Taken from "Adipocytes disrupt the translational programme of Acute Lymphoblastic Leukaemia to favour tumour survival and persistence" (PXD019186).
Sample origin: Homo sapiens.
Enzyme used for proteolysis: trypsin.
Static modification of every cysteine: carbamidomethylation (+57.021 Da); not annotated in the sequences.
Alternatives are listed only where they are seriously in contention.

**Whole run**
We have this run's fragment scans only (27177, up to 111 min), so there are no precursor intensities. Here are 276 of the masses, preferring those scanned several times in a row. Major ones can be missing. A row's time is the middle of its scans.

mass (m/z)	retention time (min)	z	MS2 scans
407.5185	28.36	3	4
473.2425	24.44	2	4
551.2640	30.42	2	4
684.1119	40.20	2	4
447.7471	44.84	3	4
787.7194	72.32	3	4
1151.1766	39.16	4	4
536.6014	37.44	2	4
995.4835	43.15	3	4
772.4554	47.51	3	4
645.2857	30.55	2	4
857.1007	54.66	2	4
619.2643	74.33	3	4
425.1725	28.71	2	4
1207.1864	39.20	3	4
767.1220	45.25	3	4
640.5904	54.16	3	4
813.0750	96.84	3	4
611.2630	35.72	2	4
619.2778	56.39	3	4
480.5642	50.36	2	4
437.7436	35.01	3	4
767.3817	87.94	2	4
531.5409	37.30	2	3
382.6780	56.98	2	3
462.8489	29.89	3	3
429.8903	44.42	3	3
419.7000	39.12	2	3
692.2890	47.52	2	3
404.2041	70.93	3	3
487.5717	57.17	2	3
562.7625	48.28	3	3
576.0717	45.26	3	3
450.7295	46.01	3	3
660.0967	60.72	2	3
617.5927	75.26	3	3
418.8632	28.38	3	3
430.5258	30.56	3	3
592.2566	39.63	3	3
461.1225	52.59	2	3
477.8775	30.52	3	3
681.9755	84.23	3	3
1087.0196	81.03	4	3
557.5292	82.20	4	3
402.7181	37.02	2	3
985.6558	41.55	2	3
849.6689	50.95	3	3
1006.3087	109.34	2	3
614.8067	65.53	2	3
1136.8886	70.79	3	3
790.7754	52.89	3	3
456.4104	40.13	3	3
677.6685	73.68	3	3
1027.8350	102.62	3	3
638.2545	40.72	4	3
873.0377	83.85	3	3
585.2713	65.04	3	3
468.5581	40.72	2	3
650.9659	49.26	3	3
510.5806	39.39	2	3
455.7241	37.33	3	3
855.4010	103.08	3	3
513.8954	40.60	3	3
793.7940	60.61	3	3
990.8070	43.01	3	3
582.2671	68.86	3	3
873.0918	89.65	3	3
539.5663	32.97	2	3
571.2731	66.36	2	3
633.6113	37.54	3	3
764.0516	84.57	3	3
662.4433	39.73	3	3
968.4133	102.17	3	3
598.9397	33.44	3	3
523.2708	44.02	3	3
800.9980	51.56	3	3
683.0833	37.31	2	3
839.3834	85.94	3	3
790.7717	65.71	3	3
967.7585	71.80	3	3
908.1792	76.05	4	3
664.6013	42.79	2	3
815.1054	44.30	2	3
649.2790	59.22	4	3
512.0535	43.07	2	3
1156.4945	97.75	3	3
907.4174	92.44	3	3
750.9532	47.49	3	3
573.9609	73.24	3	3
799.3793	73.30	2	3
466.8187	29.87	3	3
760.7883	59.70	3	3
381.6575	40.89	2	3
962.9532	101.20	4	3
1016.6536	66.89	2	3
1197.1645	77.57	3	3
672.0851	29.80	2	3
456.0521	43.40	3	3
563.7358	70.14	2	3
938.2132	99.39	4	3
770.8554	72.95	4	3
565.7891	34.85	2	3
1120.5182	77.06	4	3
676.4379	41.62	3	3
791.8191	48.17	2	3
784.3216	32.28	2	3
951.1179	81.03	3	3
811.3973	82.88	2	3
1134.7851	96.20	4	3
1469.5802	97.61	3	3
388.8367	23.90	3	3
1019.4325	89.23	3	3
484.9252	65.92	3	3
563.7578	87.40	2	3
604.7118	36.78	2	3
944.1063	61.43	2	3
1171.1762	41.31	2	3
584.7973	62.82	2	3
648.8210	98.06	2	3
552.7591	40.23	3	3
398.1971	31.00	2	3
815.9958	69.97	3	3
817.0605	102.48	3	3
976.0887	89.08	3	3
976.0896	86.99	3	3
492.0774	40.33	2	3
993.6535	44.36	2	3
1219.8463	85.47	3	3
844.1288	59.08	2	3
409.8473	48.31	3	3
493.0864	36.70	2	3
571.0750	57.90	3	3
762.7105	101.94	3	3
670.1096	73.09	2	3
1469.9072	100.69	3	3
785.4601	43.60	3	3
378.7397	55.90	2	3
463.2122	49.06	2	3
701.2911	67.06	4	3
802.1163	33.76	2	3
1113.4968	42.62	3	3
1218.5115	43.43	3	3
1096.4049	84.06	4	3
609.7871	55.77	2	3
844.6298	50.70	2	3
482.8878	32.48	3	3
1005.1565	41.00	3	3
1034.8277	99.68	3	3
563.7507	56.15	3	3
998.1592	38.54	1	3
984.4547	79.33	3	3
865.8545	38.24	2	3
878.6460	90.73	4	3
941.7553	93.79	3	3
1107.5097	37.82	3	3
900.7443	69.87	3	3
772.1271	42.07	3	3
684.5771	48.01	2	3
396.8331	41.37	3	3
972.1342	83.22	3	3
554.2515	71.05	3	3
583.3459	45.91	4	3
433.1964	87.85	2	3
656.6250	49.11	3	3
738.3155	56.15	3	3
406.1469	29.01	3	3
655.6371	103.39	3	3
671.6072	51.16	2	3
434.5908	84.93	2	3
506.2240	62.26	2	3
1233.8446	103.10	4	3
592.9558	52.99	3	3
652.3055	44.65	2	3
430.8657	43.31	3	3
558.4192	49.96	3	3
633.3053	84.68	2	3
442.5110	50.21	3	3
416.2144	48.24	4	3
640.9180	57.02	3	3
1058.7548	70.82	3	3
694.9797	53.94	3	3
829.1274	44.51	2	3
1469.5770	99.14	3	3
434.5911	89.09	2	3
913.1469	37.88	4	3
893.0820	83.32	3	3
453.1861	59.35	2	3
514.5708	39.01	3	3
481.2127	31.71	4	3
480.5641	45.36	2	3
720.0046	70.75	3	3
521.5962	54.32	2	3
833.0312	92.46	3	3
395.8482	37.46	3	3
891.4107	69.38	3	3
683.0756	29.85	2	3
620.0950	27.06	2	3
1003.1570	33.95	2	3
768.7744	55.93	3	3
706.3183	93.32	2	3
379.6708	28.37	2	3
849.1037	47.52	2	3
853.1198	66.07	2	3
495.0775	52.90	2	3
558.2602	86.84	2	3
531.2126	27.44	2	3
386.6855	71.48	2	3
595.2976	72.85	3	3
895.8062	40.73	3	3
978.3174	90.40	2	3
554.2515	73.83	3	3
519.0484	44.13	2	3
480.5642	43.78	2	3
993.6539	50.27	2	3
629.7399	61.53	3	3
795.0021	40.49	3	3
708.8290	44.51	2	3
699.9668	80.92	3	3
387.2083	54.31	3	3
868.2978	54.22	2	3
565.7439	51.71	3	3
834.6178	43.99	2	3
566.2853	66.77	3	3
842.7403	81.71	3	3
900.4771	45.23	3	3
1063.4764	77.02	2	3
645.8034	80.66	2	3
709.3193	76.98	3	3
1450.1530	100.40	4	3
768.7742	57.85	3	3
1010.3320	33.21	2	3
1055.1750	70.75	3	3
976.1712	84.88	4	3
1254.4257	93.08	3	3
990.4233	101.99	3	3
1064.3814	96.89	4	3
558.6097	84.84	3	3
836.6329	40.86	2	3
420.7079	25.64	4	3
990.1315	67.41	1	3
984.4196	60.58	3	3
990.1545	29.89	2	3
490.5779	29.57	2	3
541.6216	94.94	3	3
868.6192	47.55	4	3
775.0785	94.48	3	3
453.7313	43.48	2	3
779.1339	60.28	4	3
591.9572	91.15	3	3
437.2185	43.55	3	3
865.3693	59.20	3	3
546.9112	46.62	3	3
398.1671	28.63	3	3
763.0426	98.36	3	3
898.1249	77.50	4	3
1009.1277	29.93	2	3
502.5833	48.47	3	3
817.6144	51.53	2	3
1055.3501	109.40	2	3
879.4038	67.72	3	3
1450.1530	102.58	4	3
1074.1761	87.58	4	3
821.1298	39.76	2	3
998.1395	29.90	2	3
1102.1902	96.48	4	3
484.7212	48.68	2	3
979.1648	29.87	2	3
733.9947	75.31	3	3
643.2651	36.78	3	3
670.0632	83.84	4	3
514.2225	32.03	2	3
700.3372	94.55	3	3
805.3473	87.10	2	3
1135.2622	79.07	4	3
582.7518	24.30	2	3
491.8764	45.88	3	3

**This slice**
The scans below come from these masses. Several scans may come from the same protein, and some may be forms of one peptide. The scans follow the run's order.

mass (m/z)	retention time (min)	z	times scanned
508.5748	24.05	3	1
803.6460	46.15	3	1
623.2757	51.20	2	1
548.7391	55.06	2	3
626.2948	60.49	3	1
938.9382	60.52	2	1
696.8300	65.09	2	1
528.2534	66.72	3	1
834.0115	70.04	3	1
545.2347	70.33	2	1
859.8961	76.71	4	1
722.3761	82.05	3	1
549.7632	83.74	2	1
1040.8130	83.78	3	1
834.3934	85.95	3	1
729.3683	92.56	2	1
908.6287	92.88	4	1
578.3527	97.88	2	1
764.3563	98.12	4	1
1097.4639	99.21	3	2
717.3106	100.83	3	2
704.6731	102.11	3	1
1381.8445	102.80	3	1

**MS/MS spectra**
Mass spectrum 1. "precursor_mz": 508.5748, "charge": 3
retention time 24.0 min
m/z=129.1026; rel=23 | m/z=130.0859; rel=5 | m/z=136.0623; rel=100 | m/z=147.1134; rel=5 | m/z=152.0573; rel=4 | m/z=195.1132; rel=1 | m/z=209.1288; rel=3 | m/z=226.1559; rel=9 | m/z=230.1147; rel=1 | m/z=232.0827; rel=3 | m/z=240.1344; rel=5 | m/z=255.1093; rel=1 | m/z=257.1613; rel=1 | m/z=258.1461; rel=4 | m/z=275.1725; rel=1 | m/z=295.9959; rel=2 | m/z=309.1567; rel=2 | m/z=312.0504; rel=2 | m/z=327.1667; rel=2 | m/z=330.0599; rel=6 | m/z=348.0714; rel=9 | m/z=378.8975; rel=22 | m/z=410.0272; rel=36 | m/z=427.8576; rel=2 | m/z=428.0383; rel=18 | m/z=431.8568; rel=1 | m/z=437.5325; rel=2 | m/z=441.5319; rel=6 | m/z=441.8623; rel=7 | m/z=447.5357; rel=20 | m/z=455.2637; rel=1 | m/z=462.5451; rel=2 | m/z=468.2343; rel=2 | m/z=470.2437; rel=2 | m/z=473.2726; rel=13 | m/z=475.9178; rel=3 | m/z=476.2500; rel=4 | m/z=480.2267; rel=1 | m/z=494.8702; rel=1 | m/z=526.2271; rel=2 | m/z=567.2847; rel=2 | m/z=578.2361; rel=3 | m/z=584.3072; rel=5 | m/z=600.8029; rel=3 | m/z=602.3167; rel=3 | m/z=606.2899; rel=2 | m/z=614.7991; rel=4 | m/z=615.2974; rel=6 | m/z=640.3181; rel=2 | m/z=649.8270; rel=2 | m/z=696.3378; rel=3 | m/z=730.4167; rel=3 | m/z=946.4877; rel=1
Best match: KPS[Phospho]NASEKEPTQK
Certainty: almost certain, 98%
Lower-ranked matches: none in contention
Protein: SAM and SH3 domain-containing protein 3 (SASH3, O75995)
Ions assigned: 129.1026 = y1-H2O | 130.0859 = y1-NH3 | 147.1134 = y1 | 209.1288 = b2-NH3 | 226.1559 = b2 | 257.1613 = y2-H2O | 258.1461 = y2-NH3 | 275.1725 = y2 | 455.2637 = y4-H2O | 473.2726 = y4 | 475.9178 = precursor-H3PO4^3 | 476.2500 = precursor-H3PO4^3 M+1 | 526.2271 = b9^2 | 578.2361 = b5 | 584.3072 = y5-H2O | 600.8029 = y11-H3PO4^2 | 602.3167 = y5 | 640.3181 = b12-H3PO4^2 | 696.3378 = b7-H3PO4 | 730.4167 = y6 | 946.4877 = y8

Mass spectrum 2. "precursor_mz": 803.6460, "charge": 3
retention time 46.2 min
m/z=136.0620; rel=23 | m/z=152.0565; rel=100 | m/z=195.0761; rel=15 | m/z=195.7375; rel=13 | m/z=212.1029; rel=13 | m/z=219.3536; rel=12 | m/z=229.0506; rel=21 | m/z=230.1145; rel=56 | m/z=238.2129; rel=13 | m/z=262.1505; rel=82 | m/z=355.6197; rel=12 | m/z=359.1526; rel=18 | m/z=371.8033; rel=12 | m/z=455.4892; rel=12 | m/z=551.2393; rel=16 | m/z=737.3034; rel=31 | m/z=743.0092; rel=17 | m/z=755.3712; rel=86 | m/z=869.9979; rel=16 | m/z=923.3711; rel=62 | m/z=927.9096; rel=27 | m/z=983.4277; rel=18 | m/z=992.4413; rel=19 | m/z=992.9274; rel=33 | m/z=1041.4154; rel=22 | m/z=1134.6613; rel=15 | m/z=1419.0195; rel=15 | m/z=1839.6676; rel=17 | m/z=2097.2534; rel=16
Best match: TQEIS[Phospho]RPNS[Phospho]PSEGEGESSDSR
Certainty: about even, 55%
Lower-ranked matches: TQEISRPNS[Phospho]PS[Phospho]EGEGESSDSR (less likely, 30%); TQEIS[Phospho]RPNSPS[Phospho]EGEGESSDSR (less likely, 5%)
The site of the modification is ambiguous.
Protein: Arginine-glutamic acid dipeptide repeats protein (RERE, Q9P2R6)
Ions assigned, assuming the first: 212.1029 = b2-H2O | 230.1145 = b2 | 262.1505 = y2 | 359.1526 = b3 | 551.2393 = y5 | 737.3034 = y7 | 923.3711 = y9 | 1041.4154 = y19-H3PO4^2

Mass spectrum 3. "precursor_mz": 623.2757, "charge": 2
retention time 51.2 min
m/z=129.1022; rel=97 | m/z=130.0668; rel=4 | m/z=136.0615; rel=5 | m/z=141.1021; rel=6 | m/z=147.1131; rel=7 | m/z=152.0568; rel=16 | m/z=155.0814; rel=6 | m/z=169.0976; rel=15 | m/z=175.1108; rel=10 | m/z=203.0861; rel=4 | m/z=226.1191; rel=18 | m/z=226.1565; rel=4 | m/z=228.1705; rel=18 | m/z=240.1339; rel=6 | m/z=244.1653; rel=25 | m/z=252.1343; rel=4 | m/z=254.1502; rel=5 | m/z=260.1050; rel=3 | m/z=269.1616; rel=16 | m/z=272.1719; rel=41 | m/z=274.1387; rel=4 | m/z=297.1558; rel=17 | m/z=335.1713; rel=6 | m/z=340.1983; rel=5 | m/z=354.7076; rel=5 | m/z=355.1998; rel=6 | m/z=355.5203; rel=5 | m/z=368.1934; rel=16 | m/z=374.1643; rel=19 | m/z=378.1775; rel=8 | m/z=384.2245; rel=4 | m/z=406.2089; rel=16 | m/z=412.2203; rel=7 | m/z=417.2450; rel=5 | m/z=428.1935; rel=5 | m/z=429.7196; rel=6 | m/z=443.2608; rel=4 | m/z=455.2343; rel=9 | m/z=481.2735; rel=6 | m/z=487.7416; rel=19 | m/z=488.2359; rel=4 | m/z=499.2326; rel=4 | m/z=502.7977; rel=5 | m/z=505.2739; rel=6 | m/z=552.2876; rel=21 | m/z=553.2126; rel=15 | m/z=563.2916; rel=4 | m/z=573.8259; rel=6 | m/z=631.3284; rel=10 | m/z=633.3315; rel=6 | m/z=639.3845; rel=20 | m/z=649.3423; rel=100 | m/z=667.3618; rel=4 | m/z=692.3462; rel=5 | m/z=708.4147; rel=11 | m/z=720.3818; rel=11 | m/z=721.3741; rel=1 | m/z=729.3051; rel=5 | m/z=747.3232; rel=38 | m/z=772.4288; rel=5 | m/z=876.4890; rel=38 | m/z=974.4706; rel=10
Best match: GPAAMAGPGS[Phospho]PPR
Certainty: more likely than not, 65%
Lower-ranked matches: GPAAMAPGGS[Phospho]PPR (less likely, 30%)
Two adjacent residues could be the other way round.
Protein: AP-4 complex accessory subunit RUSC2 (RUSC2, Q8N2Y8), if the peptide is right
Ions assigned, assuming the first: 155.0814 = b2 | 226.1191 = b3 | 240.1339 = PAA internal | 260.1050 = MAG internal | 269.1616 = a4 | 272.1719 = y2 | 297.1558 = b4 | 374.1643 = y7^2 | 428.1935 = b5 | 499.2326 = b6 | 649.3423 = y7-H3PO4 | 720.3818 = y8-H3PO4 | 729.3051 = y7-H2O | 747.3232 = y7

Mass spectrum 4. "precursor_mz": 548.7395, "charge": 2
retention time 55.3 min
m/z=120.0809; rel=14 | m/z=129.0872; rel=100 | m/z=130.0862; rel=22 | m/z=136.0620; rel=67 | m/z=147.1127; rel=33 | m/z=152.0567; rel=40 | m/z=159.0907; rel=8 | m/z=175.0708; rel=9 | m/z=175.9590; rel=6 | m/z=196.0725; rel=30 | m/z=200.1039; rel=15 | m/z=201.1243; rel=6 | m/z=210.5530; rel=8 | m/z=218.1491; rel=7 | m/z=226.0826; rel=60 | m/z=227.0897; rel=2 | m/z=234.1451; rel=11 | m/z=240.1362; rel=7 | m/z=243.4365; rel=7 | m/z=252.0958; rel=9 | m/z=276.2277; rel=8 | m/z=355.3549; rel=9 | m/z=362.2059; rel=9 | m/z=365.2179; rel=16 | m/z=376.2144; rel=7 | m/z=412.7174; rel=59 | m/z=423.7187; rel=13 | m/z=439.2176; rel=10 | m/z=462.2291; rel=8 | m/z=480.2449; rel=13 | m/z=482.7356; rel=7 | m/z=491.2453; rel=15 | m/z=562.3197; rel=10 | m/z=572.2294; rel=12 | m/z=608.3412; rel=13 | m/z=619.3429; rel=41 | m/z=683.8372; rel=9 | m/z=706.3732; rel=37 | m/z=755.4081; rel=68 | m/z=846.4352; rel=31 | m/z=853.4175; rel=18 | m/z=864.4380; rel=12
Best match: SSS[Phospho]FKDFAK
Certainty: highly likely, 95%
Lower-ranked matches: none in contention
Protein: SAM and SH3 domain-containing protein 3 (SASH3, O75995)
Ions assigned: 120.0809 = immonium F | 130.0862 = y1-NH3 | 147.1127 = y1 | 175.0708 = b2 | 201.1243 = y2-NH3 | 218.1491 = y2 | 365.2179 = y3 | 412.7174 = y7-H3PO4^2 | 480.2449 = y4 | 608.3412 = y5 | 755.4081 = y6

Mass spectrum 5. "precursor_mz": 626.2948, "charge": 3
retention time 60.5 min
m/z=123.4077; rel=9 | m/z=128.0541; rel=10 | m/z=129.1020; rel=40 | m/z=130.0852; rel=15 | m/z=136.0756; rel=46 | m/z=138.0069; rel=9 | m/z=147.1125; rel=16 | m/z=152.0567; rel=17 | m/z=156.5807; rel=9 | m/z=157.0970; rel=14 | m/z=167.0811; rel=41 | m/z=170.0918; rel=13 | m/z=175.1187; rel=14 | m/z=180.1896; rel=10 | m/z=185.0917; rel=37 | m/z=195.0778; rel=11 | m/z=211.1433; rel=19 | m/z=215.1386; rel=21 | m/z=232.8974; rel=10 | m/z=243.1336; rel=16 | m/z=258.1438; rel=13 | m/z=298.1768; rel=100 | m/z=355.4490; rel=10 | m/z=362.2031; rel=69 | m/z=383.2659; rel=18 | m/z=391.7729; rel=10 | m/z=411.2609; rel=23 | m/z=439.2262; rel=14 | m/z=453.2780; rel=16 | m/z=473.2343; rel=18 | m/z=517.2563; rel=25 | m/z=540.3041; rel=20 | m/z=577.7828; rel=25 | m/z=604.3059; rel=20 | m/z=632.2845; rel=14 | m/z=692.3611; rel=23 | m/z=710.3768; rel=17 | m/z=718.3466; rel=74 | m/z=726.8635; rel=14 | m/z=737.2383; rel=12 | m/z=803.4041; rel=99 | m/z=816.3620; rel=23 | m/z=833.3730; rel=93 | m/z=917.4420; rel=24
Best match: SPLIESTANMDNNQSQK
Certainty: almost certain, 99%
Lower-ranked matches: none in contention
Protein: Protein phosphatase 1 regulatory subunit 12A (PPP1R12A, O14974)
Ions assigned: 129.1020 = y1-H2O | 130.0852 = y1-NH3 | 147.1125 = y1 | 157.0970 = a2 | 167.0811 = b2-H2O | 185.0917 = b2 | 211.1433 = PL internal | 215.1386 = IE-CO internal | 243.1336 = IE internal | 258.1438 = y2-NH3 | 298.1768 = b3 | 362.2031 = y3 | 383.2659 = a4 | 411.2609 = b4 | 473.2343 = y4-NH3 | 540.3041 = b5 | 604.3059 = y5 | 710.3768 = b7-H2O | 718.3466 = y6 | 833.3730 = y7

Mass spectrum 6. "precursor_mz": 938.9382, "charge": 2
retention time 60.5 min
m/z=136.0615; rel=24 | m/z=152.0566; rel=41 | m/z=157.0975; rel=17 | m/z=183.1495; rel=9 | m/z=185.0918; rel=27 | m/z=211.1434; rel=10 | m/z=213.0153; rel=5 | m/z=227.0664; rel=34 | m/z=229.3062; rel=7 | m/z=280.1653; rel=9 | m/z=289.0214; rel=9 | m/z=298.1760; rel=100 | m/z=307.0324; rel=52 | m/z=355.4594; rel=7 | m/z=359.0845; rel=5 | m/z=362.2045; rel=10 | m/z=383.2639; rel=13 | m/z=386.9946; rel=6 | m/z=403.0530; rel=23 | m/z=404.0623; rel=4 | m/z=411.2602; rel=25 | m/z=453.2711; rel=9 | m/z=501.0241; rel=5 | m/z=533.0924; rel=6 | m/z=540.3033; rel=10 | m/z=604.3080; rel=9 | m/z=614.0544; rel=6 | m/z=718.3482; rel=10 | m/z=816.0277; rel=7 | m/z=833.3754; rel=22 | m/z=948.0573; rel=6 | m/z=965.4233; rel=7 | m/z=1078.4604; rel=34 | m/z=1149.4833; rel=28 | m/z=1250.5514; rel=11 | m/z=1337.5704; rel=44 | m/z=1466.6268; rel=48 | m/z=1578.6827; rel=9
The same neutral mass as scan 5, in a different charge state and at about the same time. The peaks in common include scan 5's b2, b3, b4, b5, y3, y5, y6 and y7.
Best match: SPLIESTANMDNNQSQK
Certainty: almost certain, 99%
Lower-ranked matches: none in contention
Protein: Protein phosphatase 1 regulatory subunit 12A (PPP1R12A, O14974)
Ions assigned: 157.0975 = a2 | 183.1495 = PL-CO internal | 185.0918 = b2 | 211.1434 = PL internal | 280.1653 = b3-H2O | 298.1760 = b3 | 362.2045 = y3 | 383.2639 = a4 | 411.2602 = b4 | 453.2711 = PLIE internal | 540.3033 = b5 | 604.3080 = y5 | 718.3482 = y6 | 833.3754 = y7 | 1078.4604 = y9 | 1149.4833 = y10 | 1250.5514 = y11 | 1337.5704 = y12 | 1466.6268 = y13

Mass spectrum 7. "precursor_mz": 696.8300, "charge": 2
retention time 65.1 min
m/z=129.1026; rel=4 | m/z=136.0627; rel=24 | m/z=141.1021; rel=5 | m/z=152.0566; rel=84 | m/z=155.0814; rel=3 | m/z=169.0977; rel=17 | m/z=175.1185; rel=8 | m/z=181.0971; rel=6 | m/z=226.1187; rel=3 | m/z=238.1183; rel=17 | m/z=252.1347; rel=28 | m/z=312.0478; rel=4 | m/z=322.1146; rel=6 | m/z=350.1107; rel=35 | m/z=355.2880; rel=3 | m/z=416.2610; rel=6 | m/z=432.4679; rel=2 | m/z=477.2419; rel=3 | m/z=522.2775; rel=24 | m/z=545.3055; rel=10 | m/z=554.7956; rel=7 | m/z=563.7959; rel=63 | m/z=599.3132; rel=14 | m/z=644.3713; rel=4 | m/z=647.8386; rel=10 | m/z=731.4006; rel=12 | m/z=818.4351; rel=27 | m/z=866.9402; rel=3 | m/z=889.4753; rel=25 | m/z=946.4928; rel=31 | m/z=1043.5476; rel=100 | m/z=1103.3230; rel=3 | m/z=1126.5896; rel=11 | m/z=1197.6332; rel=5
Best match: unassigned

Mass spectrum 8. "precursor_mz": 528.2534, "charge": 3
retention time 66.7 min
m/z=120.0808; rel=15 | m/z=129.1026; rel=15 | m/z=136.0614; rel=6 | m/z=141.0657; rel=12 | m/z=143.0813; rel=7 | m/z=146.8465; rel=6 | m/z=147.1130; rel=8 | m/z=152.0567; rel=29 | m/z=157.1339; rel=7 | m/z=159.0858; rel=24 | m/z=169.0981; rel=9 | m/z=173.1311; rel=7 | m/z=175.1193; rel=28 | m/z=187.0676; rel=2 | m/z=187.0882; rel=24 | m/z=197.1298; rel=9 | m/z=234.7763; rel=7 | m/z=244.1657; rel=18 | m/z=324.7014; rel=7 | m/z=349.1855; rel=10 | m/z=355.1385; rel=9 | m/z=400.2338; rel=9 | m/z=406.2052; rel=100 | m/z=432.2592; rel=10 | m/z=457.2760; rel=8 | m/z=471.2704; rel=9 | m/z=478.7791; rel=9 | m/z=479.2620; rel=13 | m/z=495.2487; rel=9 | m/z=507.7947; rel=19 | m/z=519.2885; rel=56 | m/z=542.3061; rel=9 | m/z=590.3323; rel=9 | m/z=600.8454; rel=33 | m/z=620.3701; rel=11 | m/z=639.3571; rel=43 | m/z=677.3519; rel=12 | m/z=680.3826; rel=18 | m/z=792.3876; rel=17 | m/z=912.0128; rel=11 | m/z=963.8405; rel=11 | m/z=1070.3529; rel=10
Best match: LAQTT[Phospho]PVDSALGSSR
Certainty: more likely than not, 75%
Lower-ranked matches: LAQT[Phospho]TPVDSALGSSR (less likely, 20%)
The site of the modification is ambiguous.
Protein: DNA-binding protein RFX7 (RFX7, Q2KHR2)
Ions assigned, assuming the first: 157.1339 = a2 | 175.1193 = y1 | 349.1855 = y3 | 406.2052 = y4 | 519.2885 = y5 | 590.3323 = y6 | 677.3519 = y7 | 792.3876 = y8

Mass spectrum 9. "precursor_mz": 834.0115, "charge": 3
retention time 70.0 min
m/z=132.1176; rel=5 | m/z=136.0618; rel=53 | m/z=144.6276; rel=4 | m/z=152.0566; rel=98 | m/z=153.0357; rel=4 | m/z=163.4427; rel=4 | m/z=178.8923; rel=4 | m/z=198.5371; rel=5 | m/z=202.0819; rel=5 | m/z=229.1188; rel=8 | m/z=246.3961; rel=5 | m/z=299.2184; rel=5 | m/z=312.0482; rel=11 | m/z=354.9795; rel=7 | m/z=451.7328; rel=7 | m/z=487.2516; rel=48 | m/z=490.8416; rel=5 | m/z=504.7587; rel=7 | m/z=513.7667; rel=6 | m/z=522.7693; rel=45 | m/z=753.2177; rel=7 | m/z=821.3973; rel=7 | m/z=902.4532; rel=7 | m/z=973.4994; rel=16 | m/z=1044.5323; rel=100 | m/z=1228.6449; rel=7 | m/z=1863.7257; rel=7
Best match: unknown

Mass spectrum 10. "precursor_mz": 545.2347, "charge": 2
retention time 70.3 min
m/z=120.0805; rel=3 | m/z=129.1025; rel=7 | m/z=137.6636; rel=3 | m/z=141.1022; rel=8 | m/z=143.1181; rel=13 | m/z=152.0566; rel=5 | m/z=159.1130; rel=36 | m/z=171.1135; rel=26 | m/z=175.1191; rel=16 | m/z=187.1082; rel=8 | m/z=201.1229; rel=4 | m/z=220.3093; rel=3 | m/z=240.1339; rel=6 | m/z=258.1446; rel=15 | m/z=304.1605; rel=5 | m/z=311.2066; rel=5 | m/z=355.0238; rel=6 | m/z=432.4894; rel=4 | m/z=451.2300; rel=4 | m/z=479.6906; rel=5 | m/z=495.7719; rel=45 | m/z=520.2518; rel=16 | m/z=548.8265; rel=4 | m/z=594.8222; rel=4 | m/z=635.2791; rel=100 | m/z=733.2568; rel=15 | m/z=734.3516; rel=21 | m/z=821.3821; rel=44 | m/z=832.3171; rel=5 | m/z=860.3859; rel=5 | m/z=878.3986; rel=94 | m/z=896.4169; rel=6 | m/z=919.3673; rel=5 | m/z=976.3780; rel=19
Best match: LGSVDS[Phospho]FER
Certainty: almost certain, 99%
Lower-ranked matches: none in contention
Protein: TBC1 domain family member 4 (TBC1D4, O60343)
Ions assigned: 120.0805 = immonium F | 143.1181 = a2 | 159.1130 = SV-CO internal | 171.1135 = b2 | 175.1191 = y1 | 187.1082 = SV internal | 240.1339 = b3-H2O | 258.1446 = b3 | 304.1605 = y2 | 451.2300 = y3 | 479.6906 = y8-H2O^2 | 520.2518 = y4-H3PO4 | 635.2791 = y5-H3PO4 | 733.2568 = y5 | 734.3516 = y6-H3PO4 | 821.3821 = y7-H3PO4 | 832.3171 = y6 | 878.3986 = y8-H3PO4 | 976.3780 = y8

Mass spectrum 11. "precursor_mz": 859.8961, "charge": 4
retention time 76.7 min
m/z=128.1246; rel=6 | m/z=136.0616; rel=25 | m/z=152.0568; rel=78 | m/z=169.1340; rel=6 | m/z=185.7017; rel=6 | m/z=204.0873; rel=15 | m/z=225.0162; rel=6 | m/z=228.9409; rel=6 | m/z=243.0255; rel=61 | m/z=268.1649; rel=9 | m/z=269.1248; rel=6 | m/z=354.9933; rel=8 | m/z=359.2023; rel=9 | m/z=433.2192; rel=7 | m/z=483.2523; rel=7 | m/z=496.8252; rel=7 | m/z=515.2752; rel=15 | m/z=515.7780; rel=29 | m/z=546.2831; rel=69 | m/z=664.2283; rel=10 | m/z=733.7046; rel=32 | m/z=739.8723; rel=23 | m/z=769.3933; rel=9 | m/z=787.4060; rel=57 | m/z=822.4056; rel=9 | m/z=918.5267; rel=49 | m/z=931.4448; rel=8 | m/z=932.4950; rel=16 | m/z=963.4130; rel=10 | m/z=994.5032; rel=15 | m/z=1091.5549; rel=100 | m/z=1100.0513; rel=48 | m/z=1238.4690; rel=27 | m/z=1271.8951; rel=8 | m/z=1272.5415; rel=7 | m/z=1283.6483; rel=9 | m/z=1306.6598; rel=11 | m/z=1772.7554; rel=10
Best match: CRS[Phospho]PTPALCDPPACSLPVASQPPQHLSEAGR
Certainty: about even, 45%
Lower-ranked matches: CRSPT[Phospho]PALCDPPACSLPVASQPPQHLSEAGR (less likely, 10%)
The site of the modification is ambiguous.
Protein: Arginine-glutamic acid dipeptide repeats protein (RERE, Q9P2R6), if the peptide is right
Ions assigned, assuming the first: 268.1649 = PVA internal | 433.2192 = b8-H3PO4^2 | 483.2523 = PVASQ internal | 546.2831 = y10^2 | 664.2283 = b5-H2O | 733.7046 = y21^3 | 769.3933 = y7 | 787.4060 = y15^2 | 963.4130 = b8 | 994.5032 = y9 | 1091.5549 = y10 | 1100.0513 = y21^2 | 1238.4690 = b10 | 1306.6598 = y12

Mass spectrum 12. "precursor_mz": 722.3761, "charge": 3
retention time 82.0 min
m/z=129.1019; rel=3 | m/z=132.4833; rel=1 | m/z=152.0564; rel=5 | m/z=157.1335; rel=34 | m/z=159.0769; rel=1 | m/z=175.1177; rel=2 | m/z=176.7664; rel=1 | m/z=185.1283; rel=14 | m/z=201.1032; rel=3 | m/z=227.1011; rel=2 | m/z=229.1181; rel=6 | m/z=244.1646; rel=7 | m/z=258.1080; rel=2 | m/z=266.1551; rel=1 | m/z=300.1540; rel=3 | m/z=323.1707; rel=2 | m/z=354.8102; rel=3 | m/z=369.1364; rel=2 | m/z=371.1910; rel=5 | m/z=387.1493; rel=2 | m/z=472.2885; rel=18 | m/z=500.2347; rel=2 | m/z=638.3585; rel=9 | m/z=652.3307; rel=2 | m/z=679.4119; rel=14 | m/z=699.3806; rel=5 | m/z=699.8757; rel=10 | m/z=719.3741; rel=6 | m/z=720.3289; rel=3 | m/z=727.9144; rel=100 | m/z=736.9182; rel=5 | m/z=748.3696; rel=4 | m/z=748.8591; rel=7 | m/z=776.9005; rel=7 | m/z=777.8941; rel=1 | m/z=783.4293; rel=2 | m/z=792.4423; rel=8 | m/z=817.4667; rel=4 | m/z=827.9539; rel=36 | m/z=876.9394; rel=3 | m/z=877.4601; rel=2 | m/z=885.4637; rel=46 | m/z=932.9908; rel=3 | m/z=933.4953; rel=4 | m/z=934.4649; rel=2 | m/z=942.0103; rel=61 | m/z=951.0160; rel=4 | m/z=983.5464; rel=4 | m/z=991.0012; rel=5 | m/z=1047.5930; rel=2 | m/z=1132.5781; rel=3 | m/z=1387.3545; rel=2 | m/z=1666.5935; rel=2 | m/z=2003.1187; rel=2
Best match: AILDAEPGPRPALQPS[Phospho]PSIR
Certainty: almost certain, 98%
Lower-ranked matches: none in contention
Protein: TBC1 domain family member 10A (TBC1D10A, Q9BXI6)
Ions assigned: 157.1335 = a2 | 175.1177 = y1 | 185.1283 = b2 | 227.1011 = EP internal | 229.1181 = LD internal | 300.1540 = LDA internal | 472.2885 = y4 | 638.3585 = y6-H3PO4 | 699.8757 = y12^2 | 719.3741 = y13-H2O^2 | 727.9144 = y14-H3PO4^2 | 776.9005 = y14^2 | 792.4423 = y15-H3PO4^2 | 827.9539 = y16-H3PO4^2 | 876.9394 = y16^2 | 885.4637 = y17-H3PO4^2 | 934.4649 = y17^2 | 942.0103 = y18-H3PO4^2 | 991.0012 = y18^2 | 1047.5930 = y10-H3PO4

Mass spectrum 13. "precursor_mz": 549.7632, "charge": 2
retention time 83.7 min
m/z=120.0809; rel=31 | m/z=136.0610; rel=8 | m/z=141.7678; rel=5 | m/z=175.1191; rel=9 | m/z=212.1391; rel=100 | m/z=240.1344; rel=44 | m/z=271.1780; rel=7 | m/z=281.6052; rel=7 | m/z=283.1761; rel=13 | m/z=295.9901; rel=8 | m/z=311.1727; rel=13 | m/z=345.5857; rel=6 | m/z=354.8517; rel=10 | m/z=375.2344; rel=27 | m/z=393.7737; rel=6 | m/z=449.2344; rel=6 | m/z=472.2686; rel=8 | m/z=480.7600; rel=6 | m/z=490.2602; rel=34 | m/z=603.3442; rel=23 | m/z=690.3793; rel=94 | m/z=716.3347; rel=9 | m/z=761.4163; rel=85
Best match: GS[Phospho]LASLDSLR
Certainty: almost certain, 99%
Lower-ranked matches: none in contention
Protein: Catenin delta-1 (CTNND1, O60716)
Ions assigned: 175.1191 = y1 | 240.1344 = b3-H3PO4 | 271.1780 = y2-NH3 | 311.1727 = b4-H3PO4 | 375.2344 = y3 | 472.2686 = y9-H3PO4^2 | 490.2602 = y4 | 603.3442 = y5 | 690.3793 = y6 | 761.4163 = y7

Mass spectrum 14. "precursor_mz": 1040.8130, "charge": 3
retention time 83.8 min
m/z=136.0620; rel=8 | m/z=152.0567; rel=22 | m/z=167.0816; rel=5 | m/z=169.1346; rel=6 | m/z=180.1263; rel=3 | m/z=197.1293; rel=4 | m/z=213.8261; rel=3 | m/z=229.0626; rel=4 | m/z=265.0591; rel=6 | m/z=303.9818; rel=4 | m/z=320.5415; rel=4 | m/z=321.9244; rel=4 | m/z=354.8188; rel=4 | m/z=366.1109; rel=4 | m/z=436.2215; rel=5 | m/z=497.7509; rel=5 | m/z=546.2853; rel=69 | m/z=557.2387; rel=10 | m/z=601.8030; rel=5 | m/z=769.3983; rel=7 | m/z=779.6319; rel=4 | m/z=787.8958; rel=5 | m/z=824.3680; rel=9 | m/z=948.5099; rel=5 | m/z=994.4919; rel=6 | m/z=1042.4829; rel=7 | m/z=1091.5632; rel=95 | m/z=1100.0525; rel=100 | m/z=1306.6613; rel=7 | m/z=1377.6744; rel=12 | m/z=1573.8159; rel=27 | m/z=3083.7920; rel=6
Best match: S[Phospho]PTPALCDPPACSLPVASQPPQHLSEAGR
Certainty: highly likely, 90%
Lower-ranked matches: none in contention
Protein: Arginine-glutamic acid dipeptide repeats protein (RERE, Q9P2R6)
Ions assigned: 167.0816 = b2-H3PO4 | 169.1346 = PV-CO internal | 197.1293 = PV internal | 265.0591 = b2 | 366.1109 = b3 | 436.2215 = b5-H3PO4 | 497.7509 = y9^2 | 546.2853 = y10^2 | 557.2387 = PALCD internal | 601.8030 = y11-NH3^2 | 769.3983 = y7 | 824.3680 = b8-H3PO4 | 994.4919 = y9 | 1091.5632 = y10 | 1100.0525 = y21^2 | 1306.6613 = y12 | 1377.6744 = y13 | 1573.8159 = y15

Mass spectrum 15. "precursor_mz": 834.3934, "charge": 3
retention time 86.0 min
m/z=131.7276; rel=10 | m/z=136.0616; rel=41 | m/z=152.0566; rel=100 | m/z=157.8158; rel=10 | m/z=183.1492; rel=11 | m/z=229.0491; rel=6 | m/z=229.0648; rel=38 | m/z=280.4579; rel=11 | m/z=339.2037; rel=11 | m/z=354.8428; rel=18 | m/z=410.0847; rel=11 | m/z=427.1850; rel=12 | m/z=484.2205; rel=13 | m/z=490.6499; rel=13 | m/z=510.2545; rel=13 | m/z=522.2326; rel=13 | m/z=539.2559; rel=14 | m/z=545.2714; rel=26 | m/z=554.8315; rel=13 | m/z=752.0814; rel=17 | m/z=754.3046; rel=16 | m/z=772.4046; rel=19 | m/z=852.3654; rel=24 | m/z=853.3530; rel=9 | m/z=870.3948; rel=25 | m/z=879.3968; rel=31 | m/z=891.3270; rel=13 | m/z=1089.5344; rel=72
Best match: QHS[Phospho]PIQVPMVAGSPLGATQTCNK
Certainty: about even, 60%
Lower-ranked matches: none in contention
Protein: Protein BANP (BANP, Q8N9N5), if the peptide is right
Ions assigned: 339.2037 = PIQ internal | 427.1850 = b7-NH3^2 | 484.2205 = b8^2 | 522.2326 = y4 | 545.2714 = y10^2 | 772.4046 = b7-H3PO4 | 853.3530 = b7-NH3 | 879.3968 = y8 | 1089.5344 = y10

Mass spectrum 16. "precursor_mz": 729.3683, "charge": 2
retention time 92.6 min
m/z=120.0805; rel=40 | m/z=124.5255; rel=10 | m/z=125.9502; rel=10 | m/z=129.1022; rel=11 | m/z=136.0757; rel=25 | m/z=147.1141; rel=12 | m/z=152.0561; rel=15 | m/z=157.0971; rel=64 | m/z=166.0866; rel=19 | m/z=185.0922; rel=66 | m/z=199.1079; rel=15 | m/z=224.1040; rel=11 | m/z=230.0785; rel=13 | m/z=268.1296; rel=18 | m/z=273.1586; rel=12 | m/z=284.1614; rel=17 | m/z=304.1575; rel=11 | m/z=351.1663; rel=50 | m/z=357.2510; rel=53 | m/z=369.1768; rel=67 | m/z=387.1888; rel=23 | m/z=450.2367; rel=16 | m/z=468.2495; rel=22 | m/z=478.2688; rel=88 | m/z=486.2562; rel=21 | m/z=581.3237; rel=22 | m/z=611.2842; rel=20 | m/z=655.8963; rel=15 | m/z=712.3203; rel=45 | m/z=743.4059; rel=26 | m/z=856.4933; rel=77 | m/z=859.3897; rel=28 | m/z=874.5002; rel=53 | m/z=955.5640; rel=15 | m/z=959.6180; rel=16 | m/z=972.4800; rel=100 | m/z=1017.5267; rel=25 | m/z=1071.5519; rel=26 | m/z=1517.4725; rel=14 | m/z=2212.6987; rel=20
Best match: SPTTVLFTSS[Phospho]PIK
Certainty: more likely than not, 80%
Lower-ranked matches: SPTTVLFTS[Phospho]SPIK (less likely, 15%)
The site of the modification is ambiguous.
Protein: DNA-binding protein RFX7 (RFX7, Q2KHR2)
Ions assigned, assuming the first: 120.0805 = immonium F | 129.1022 = y1-H2O | 147.1141 = y1 | 157.0971 = a2 | 185.0922 = b2 | 199.1079 = PT internal | 268.1296 = b3-H2O | 357.2510 = y3 | 369.1768 = b4-H2O | 387.1888 = b4 | 468.2495 = b5-H2O | 486.2562 = b5 | 581.3237 = b6-H2O | 611.2842 = y5 | 712.3203 = y6 | 859.3897 = y7 | 874.5002 = y8-H3PO4 | 972.4800 = y8 | 1071.5519 = y9

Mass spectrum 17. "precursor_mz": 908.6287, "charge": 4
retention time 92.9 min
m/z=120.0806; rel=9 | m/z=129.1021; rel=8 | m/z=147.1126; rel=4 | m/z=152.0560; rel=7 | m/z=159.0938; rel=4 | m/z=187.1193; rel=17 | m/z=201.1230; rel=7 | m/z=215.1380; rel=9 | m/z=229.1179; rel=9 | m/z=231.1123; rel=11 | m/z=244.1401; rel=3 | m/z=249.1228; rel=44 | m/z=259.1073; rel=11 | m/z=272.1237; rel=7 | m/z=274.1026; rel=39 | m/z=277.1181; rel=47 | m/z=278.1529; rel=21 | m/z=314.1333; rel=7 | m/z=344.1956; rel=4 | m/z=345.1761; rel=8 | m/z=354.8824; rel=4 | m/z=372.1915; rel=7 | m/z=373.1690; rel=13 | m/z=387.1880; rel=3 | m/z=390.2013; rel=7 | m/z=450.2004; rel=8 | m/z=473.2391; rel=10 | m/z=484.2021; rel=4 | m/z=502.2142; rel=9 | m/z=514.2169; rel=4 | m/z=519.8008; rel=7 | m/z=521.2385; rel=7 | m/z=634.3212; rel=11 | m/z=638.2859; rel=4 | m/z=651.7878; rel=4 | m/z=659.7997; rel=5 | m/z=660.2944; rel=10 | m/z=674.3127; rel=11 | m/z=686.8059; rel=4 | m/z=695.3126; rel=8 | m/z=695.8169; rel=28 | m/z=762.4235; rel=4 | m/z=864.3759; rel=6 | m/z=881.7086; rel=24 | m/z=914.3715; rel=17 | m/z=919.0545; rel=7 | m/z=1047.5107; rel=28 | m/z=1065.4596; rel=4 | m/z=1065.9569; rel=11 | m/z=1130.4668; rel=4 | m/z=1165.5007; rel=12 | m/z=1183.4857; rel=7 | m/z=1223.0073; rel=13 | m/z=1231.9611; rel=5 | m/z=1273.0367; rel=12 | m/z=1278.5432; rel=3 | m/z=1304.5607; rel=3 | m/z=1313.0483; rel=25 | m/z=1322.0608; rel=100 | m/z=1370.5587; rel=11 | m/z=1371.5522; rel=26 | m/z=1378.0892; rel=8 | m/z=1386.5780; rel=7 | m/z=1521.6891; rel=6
Best match: EFITGDVEPTDAESEWHS[Phospho]ENEEEEKLAGDMK
Certainty: more likely than not, 80%
Lower-ranked matches: EFITGDVEPTDAES[Phospho]EWHSENEEEEKLAGDMK (less likely, 15%)
The site of the modification is ambiguous.
Protein: Nucleosome assembly protein 1-like 4 (NAP1L4, Q99733)
Ions assigned, assuming the first: 120.0806 = immonium F | 129.1021 = y1-H2O | 147.1126 = y1 | 159.0938 = immonium W | 201.1230 = VE-CO internal | 215.1380 = IT internal | 229.1179 = VE internal | 249.1228 = a2 | 259.1073 = b2-H2O | 272.1237 = GDV internal | 274.1026 = TGD internal | 277.1181 = b2 | 278.1529 = y2 | 314.1333 = PTD internal | 372.1915 = b3-H2O | 373.1690 = TGDV internal | 387.1880 = EEK internal | 390.2013 = b3 | 450.2004 = y4 | 473.2391 = b4-H2O | 514.2169 = PTDAE internal | 521.2385 = y5 | 634.3212 = y6 | 762.4235 = y7 | 864.3759 = y15-H3PO4^2 | 914.3715 = y23^3 | 1065.4596 = y18-H3PO4^2 | 1165.5007 = y20-H3PO4^2 | 1223.0073 = y21-H3PO4^2

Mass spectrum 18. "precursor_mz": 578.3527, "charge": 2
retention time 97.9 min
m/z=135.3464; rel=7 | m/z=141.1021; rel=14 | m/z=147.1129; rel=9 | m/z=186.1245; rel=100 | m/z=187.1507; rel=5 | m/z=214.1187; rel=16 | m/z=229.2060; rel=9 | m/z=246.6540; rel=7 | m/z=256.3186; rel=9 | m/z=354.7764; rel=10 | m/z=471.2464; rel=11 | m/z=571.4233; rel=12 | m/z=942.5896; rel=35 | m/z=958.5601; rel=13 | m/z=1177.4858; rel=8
Best match: NVEELVIVLK
Certainty: more likely than not, 75%
Lower-ranked matches: none in contention
Protein: Coatomer subunit beta (COPB1, P53618), if the peptide is right
Ions assigned: 147.1129 = y1 | 186.1245 = a2 | 214.1187 = b2 | 471.2464 = VEEL internal | 571.4233 = y5 | 942.5896 = y8

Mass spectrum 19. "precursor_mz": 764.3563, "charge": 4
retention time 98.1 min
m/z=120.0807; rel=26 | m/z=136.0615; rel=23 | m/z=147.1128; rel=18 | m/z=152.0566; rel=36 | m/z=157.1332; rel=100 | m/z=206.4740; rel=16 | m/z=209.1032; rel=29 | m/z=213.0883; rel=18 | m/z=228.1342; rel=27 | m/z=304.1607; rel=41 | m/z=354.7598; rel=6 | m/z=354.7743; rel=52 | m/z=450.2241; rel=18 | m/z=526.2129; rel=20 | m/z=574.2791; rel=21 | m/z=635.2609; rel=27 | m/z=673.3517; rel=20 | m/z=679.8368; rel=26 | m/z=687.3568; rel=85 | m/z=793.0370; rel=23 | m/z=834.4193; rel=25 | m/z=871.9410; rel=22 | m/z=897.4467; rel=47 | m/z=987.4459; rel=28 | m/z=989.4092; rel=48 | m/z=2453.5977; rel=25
Best match: AHLDHIPDYTPPLLTTIS[Phospho]PEQESDER
Certainty: about even, 60%
Lower-ranked matches: AHLDHIPDYTPPLLTT[Phospho]ISPEQESDER (less likely, 15%); AHLDHIPDYTPPLLT[Phospho]TISPEQESDER (less likely, 10%); AHLDHIPDYT[Phospho]PPLLTTISPEQESDER (less likely, 5%)
The site of the modification is ambiguous.
Protein: CLK4-associating serine/arginine rich protein (CLASRP, Q8N2M8)
Ions assigned, assuming the first: 209.1032 = b2 | 304.1607 = y2 | 450.2241 = b8^2 | 574.2791 = b5 | 635.2609 = y5 | 687.3568 = b6 | 897.4467 = y16-H3PO4^2 | 989.4092 = y8

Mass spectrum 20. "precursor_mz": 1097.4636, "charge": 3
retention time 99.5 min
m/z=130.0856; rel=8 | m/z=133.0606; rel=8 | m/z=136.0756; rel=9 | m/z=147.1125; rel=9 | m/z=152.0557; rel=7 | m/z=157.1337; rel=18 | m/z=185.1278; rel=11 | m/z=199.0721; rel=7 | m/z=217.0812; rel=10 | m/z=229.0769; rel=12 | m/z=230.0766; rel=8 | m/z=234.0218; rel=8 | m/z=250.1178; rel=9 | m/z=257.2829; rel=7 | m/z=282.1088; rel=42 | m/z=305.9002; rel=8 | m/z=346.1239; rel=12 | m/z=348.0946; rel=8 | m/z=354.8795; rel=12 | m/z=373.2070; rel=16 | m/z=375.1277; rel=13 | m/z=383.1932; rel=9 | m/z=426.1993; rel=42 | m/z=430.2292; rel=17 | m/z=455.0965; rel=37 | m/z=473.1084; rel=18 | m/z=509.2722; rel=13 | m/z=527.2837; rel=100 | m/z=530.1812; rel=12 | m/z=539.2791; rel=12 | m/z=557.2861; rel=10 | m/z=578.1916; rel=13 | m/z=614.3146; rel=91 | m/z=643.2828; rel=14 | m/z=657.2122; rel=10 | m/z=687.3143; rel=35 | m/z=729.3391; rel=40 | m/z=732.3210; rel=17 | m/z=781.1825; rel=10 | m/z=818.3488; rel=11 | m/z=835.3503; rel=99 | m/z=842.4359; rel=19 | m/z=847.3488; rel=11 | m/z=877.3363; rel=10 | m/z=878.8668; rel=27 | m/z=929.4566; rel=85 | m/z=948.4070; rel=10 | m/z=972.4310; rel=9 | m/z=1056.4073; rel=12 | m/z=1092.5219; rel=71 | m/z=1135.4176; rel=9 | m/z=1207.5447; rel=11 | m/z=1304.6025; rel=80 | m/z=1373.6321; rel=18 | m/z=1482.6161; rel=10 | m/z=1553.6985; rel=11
Best match: ALSEEMADTLEEGSASPTS[Phospho]PDYSLDSPGPEK
Certainty: almost certain, 98%
Lower-ranked matches: none in contention
Protein: SAM and SH3 domain-containing protein 3 (SASH3, O75995)
Ions assigned: 130.0856 = y1-NH3 | 136.0756 = immonium Y | 147.1125 = y1 | 157.1337 = a2 | 185.1278 = b2 | 199.0721 = SE-H2O internal | 217.0812 = SE internal | 346.1239 = SEE internal | 373.2070 = y3 | 383.1932 = b4-H2O | 430.2292 = y4 | 509.2722 = y5-H2O | 527.2837 = y5 | 614.3146 = y6 | 687.3143 = y13-H3PO4^2 | 729.3391 = y7 | 732.3210 = b7 | 835.3503 = y15^2 | 847.3488 = b8 | 878.8668 = y16^2 | 929.4566 = y9 | 1092.5219 = y10 | 1207.5447 = y11 | 1304.6025 = y12 | 1373.6321 = y13-H3PO4

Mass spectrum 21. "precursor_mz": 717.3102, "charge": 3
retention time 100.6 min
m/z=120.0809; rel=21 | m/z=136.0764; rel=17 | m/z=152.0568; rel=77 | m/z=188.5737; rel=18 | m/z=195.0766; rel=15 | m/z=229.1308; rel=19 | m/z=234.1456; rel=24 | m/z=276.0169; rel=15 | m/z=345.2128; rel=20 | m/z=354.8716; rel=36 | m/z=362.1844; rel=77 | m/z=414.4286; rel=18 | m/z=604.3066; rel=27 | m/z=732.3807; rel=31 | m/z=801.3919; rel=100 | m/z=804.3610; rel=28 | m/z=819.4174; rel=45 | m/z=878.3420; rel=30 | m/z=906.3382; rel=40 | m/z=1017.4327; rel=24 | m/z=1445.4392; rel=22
Best match: [Gln->pyro-Glu]-QLHLEGASLELS[Phospho]DDDTESK
Certainty: about even, 40%
Lower-ranked matches: [Gln->pyro-Glu]-QLHLEGASLELSDDDT[Phospho]ESK (less likely, 35%); [Gln->pyro-Glu]-QLHLEGAS[Phospho]LELSDDDTESK (less likely, 5%)
The site of the modification is ambiguous.
Protein: Myosin-10 (MYH10, P35580)
Ions assigned, assuming the first: 229.1308 = b4-H2O^2 | 234.1456 = y2 | 362.1844 = b3 | 604.3066 = b5 | 732.3807 = b7 | 801.3919 = b8-H2O | 878.3420 = y8-H3PO4

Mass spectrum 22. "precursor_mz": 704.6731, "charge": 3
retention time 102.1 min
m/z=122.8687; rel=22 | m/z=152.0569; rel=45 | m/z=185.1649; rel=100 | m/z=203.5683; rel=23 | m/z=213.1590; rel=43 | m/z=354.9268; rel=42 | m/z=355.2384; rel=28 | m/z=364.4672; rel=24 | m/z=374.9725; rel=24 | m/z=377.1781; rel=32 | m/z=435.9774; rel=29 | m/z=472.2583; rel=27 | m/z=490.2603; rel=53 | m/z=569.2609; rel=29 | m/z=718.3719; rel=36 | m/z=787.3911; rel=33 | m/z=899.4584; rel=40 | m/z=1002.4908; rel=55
Best match: LVAAASPSAMLSQS[Phospho]LDLSDR
Certainty: highly likely, 85%
Lower-ranked matches: LVAAASPSAMLS[Phospho]QSLDLSDR (less likely, 5%)
The site of the modification is ambiguous.
Protein: Unconventional myosin-IXb (MYO9B, Q13459)
Ions assigned, assuming the first: 185.1649 = a2 | 213.1590 = b2 | 355.2384 = b4 | 377.1781 = y3 | 490.2603 = y4 | 718.3719 = y6 | 787.3911 = y7-H3PO4 | 899.4584 = b10 | 1002.4908 = y9-H3PO4

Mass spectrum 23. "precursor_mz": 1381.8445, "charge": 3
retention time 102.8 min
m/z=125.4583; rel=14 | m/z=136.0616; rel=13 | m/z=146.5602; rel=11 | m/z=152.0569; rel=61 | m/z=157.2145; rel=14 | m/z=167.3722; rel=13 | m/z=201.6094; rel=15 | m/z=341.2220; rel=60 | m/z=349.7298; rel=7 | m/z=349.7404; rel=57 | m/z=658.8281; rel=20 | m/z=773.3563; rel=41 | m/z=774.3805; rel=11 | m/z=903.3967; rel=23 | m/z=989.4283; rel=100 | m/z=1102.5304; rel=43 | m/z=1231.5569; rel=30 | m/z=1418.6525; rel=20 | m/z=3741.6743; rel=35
Best match: GEGTHS[Phospho]EEEGFAMDEEDS[Phospho]DGELNTWELSEGTNCPPK
Certainty: less likely, 20%
Lower-ranked matches: GEGT[Phospho]HSEEEGFAMDEEDS[Phospho]DGELNTWELSEGTNCPPK (less likely, 10%); GEGTHS[Phospho]EEEGFAMDEEDSDGELNT[Phospho]WELSEGTNCPPK (less likely, 10%); GEGT[Phospho]HS[Phospho]EEEGFAMDEEDSDGELNTWELSEGTNCPPK (less likely, 10%)
The site of the modification is ambiguous.
Protein: Coordinator of PRMT5 and differentiation stimulator (COPRS, Q9NQ92), if the peptide is right
Ions assigned, assuming the first: 341.2220 = y3 | 773.3563 = y7 | 989.4283 = y9 | 1102.5304 = y10 | 1231.5569 = y11

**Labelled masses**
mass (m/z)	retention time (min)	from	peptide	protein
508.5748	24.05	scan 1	KPS[Phospho]NASEKEPTQK	SASH3
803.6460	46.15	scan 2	TQEIS[Phospho]RPNS[Phospho]PSEGEGESSDSR (site uncertain)	RERE
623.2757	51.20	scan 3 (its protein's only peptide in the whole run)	GPAAMAGPGS[Phospho]PPR (uncertain)	RUSC2, if the peptide is right (rests on one peptide)
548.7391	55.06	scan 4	SSS[Phospho]FKDFAK	SASH3
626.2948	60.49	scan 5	SPLIESTANMDNNQSQK	PPP1R12A
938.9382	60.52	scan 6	SPLIESTANMDNNQSQK	PPP1R12A
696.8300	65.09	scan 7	unknown	-
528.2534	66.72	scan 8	LAQTT[Phospho]PVDSALGSSR (site uncertain)	RFX7
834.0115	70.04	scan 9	unknown	-
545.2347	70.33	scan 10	LGSVDS[Phospho]FER	TBC1D4
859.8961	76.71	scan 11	CRS[Phospho]PTPALCDPPACSLPVASQPPQHLSEAGR (only a guess)	RERE, if the peptide is right
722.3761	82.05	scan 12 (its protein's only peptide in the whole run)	AILDAEPGPRPALQPS[Phospho]PSIR	TBC1D10A (rests on one peptide)
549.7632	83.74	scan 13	GS[Phospho]LASLDSLR	CTNND1
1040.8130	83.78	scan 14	S[Phospho]PTPALCDPPACSLPVASQPPQHLSEAGR	RERE
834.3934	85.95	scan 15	QHS[Phospho]PIQVPMVAGSPLGATQTCNK (uncertain)	BANP, if the peptide is right
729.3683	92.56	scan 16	SPTTVLFTSS[Phospho]PIK (site uncertain)	RFX7
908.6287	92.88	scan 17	EFITGDVEPTDAESEWHS[Phospho]ENEEEEKLAGDMK (site uncertain)	NAP1L4
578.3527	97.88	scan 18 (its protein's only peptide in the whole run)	NVEELVIVLK (uncertain)	COPB1, if the peptide is right (rests on one peptide)
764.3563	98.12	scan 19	AHLDHIPDYTPPLLTTIS[Phospho]PEQESDER (site uncertain)	CLASRP
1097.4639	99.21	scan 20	ALSEEMADTLEEGSASPTS[Phospho]PDYSLDSPGPEK	SASH3
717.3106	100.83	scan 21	[Gln->pyro-Glu]-QLHLEGASLELS[Phospho]DDDTESK (site uncertain)	MYH10
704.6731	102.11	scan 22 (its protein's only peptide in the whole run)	LVAAASPSAMLSQS[Phospho]LDLSDR (site uncertain)	MYO9B (rests on one peptide)
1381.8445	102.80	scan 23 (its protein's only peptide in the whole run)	GEGTHS[Phospho]EEEGFAMDEEDS[Phospho]DGELNTWELSEGTNCPPK (only a guess)	COPRS, if the peptide is right (rests on one peptide)

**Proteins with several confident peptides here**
- Scans 1, 4 and 20: 3 peptides of SAM and SH3 domain-containing protein 3 (SASH3, O75995). These scans cover residues 5-17, 25-33 and 95-125 of its 380 residues.
- Scans 2 and 14: 2 peptides of Arginine-glutamic acid dipeptide repeats protein (RERE, Q9P2R6). These scans cover residues 142-170 and 671-691 of its 1566 residues. Scan 11 may belong here too.
- Scans 8 and 16: 2 peptides of DNA-binding protein RFX7 (RFX7, Q2KHR2). These scans cover residues 446-458 and 984-998 of its 1460 residues.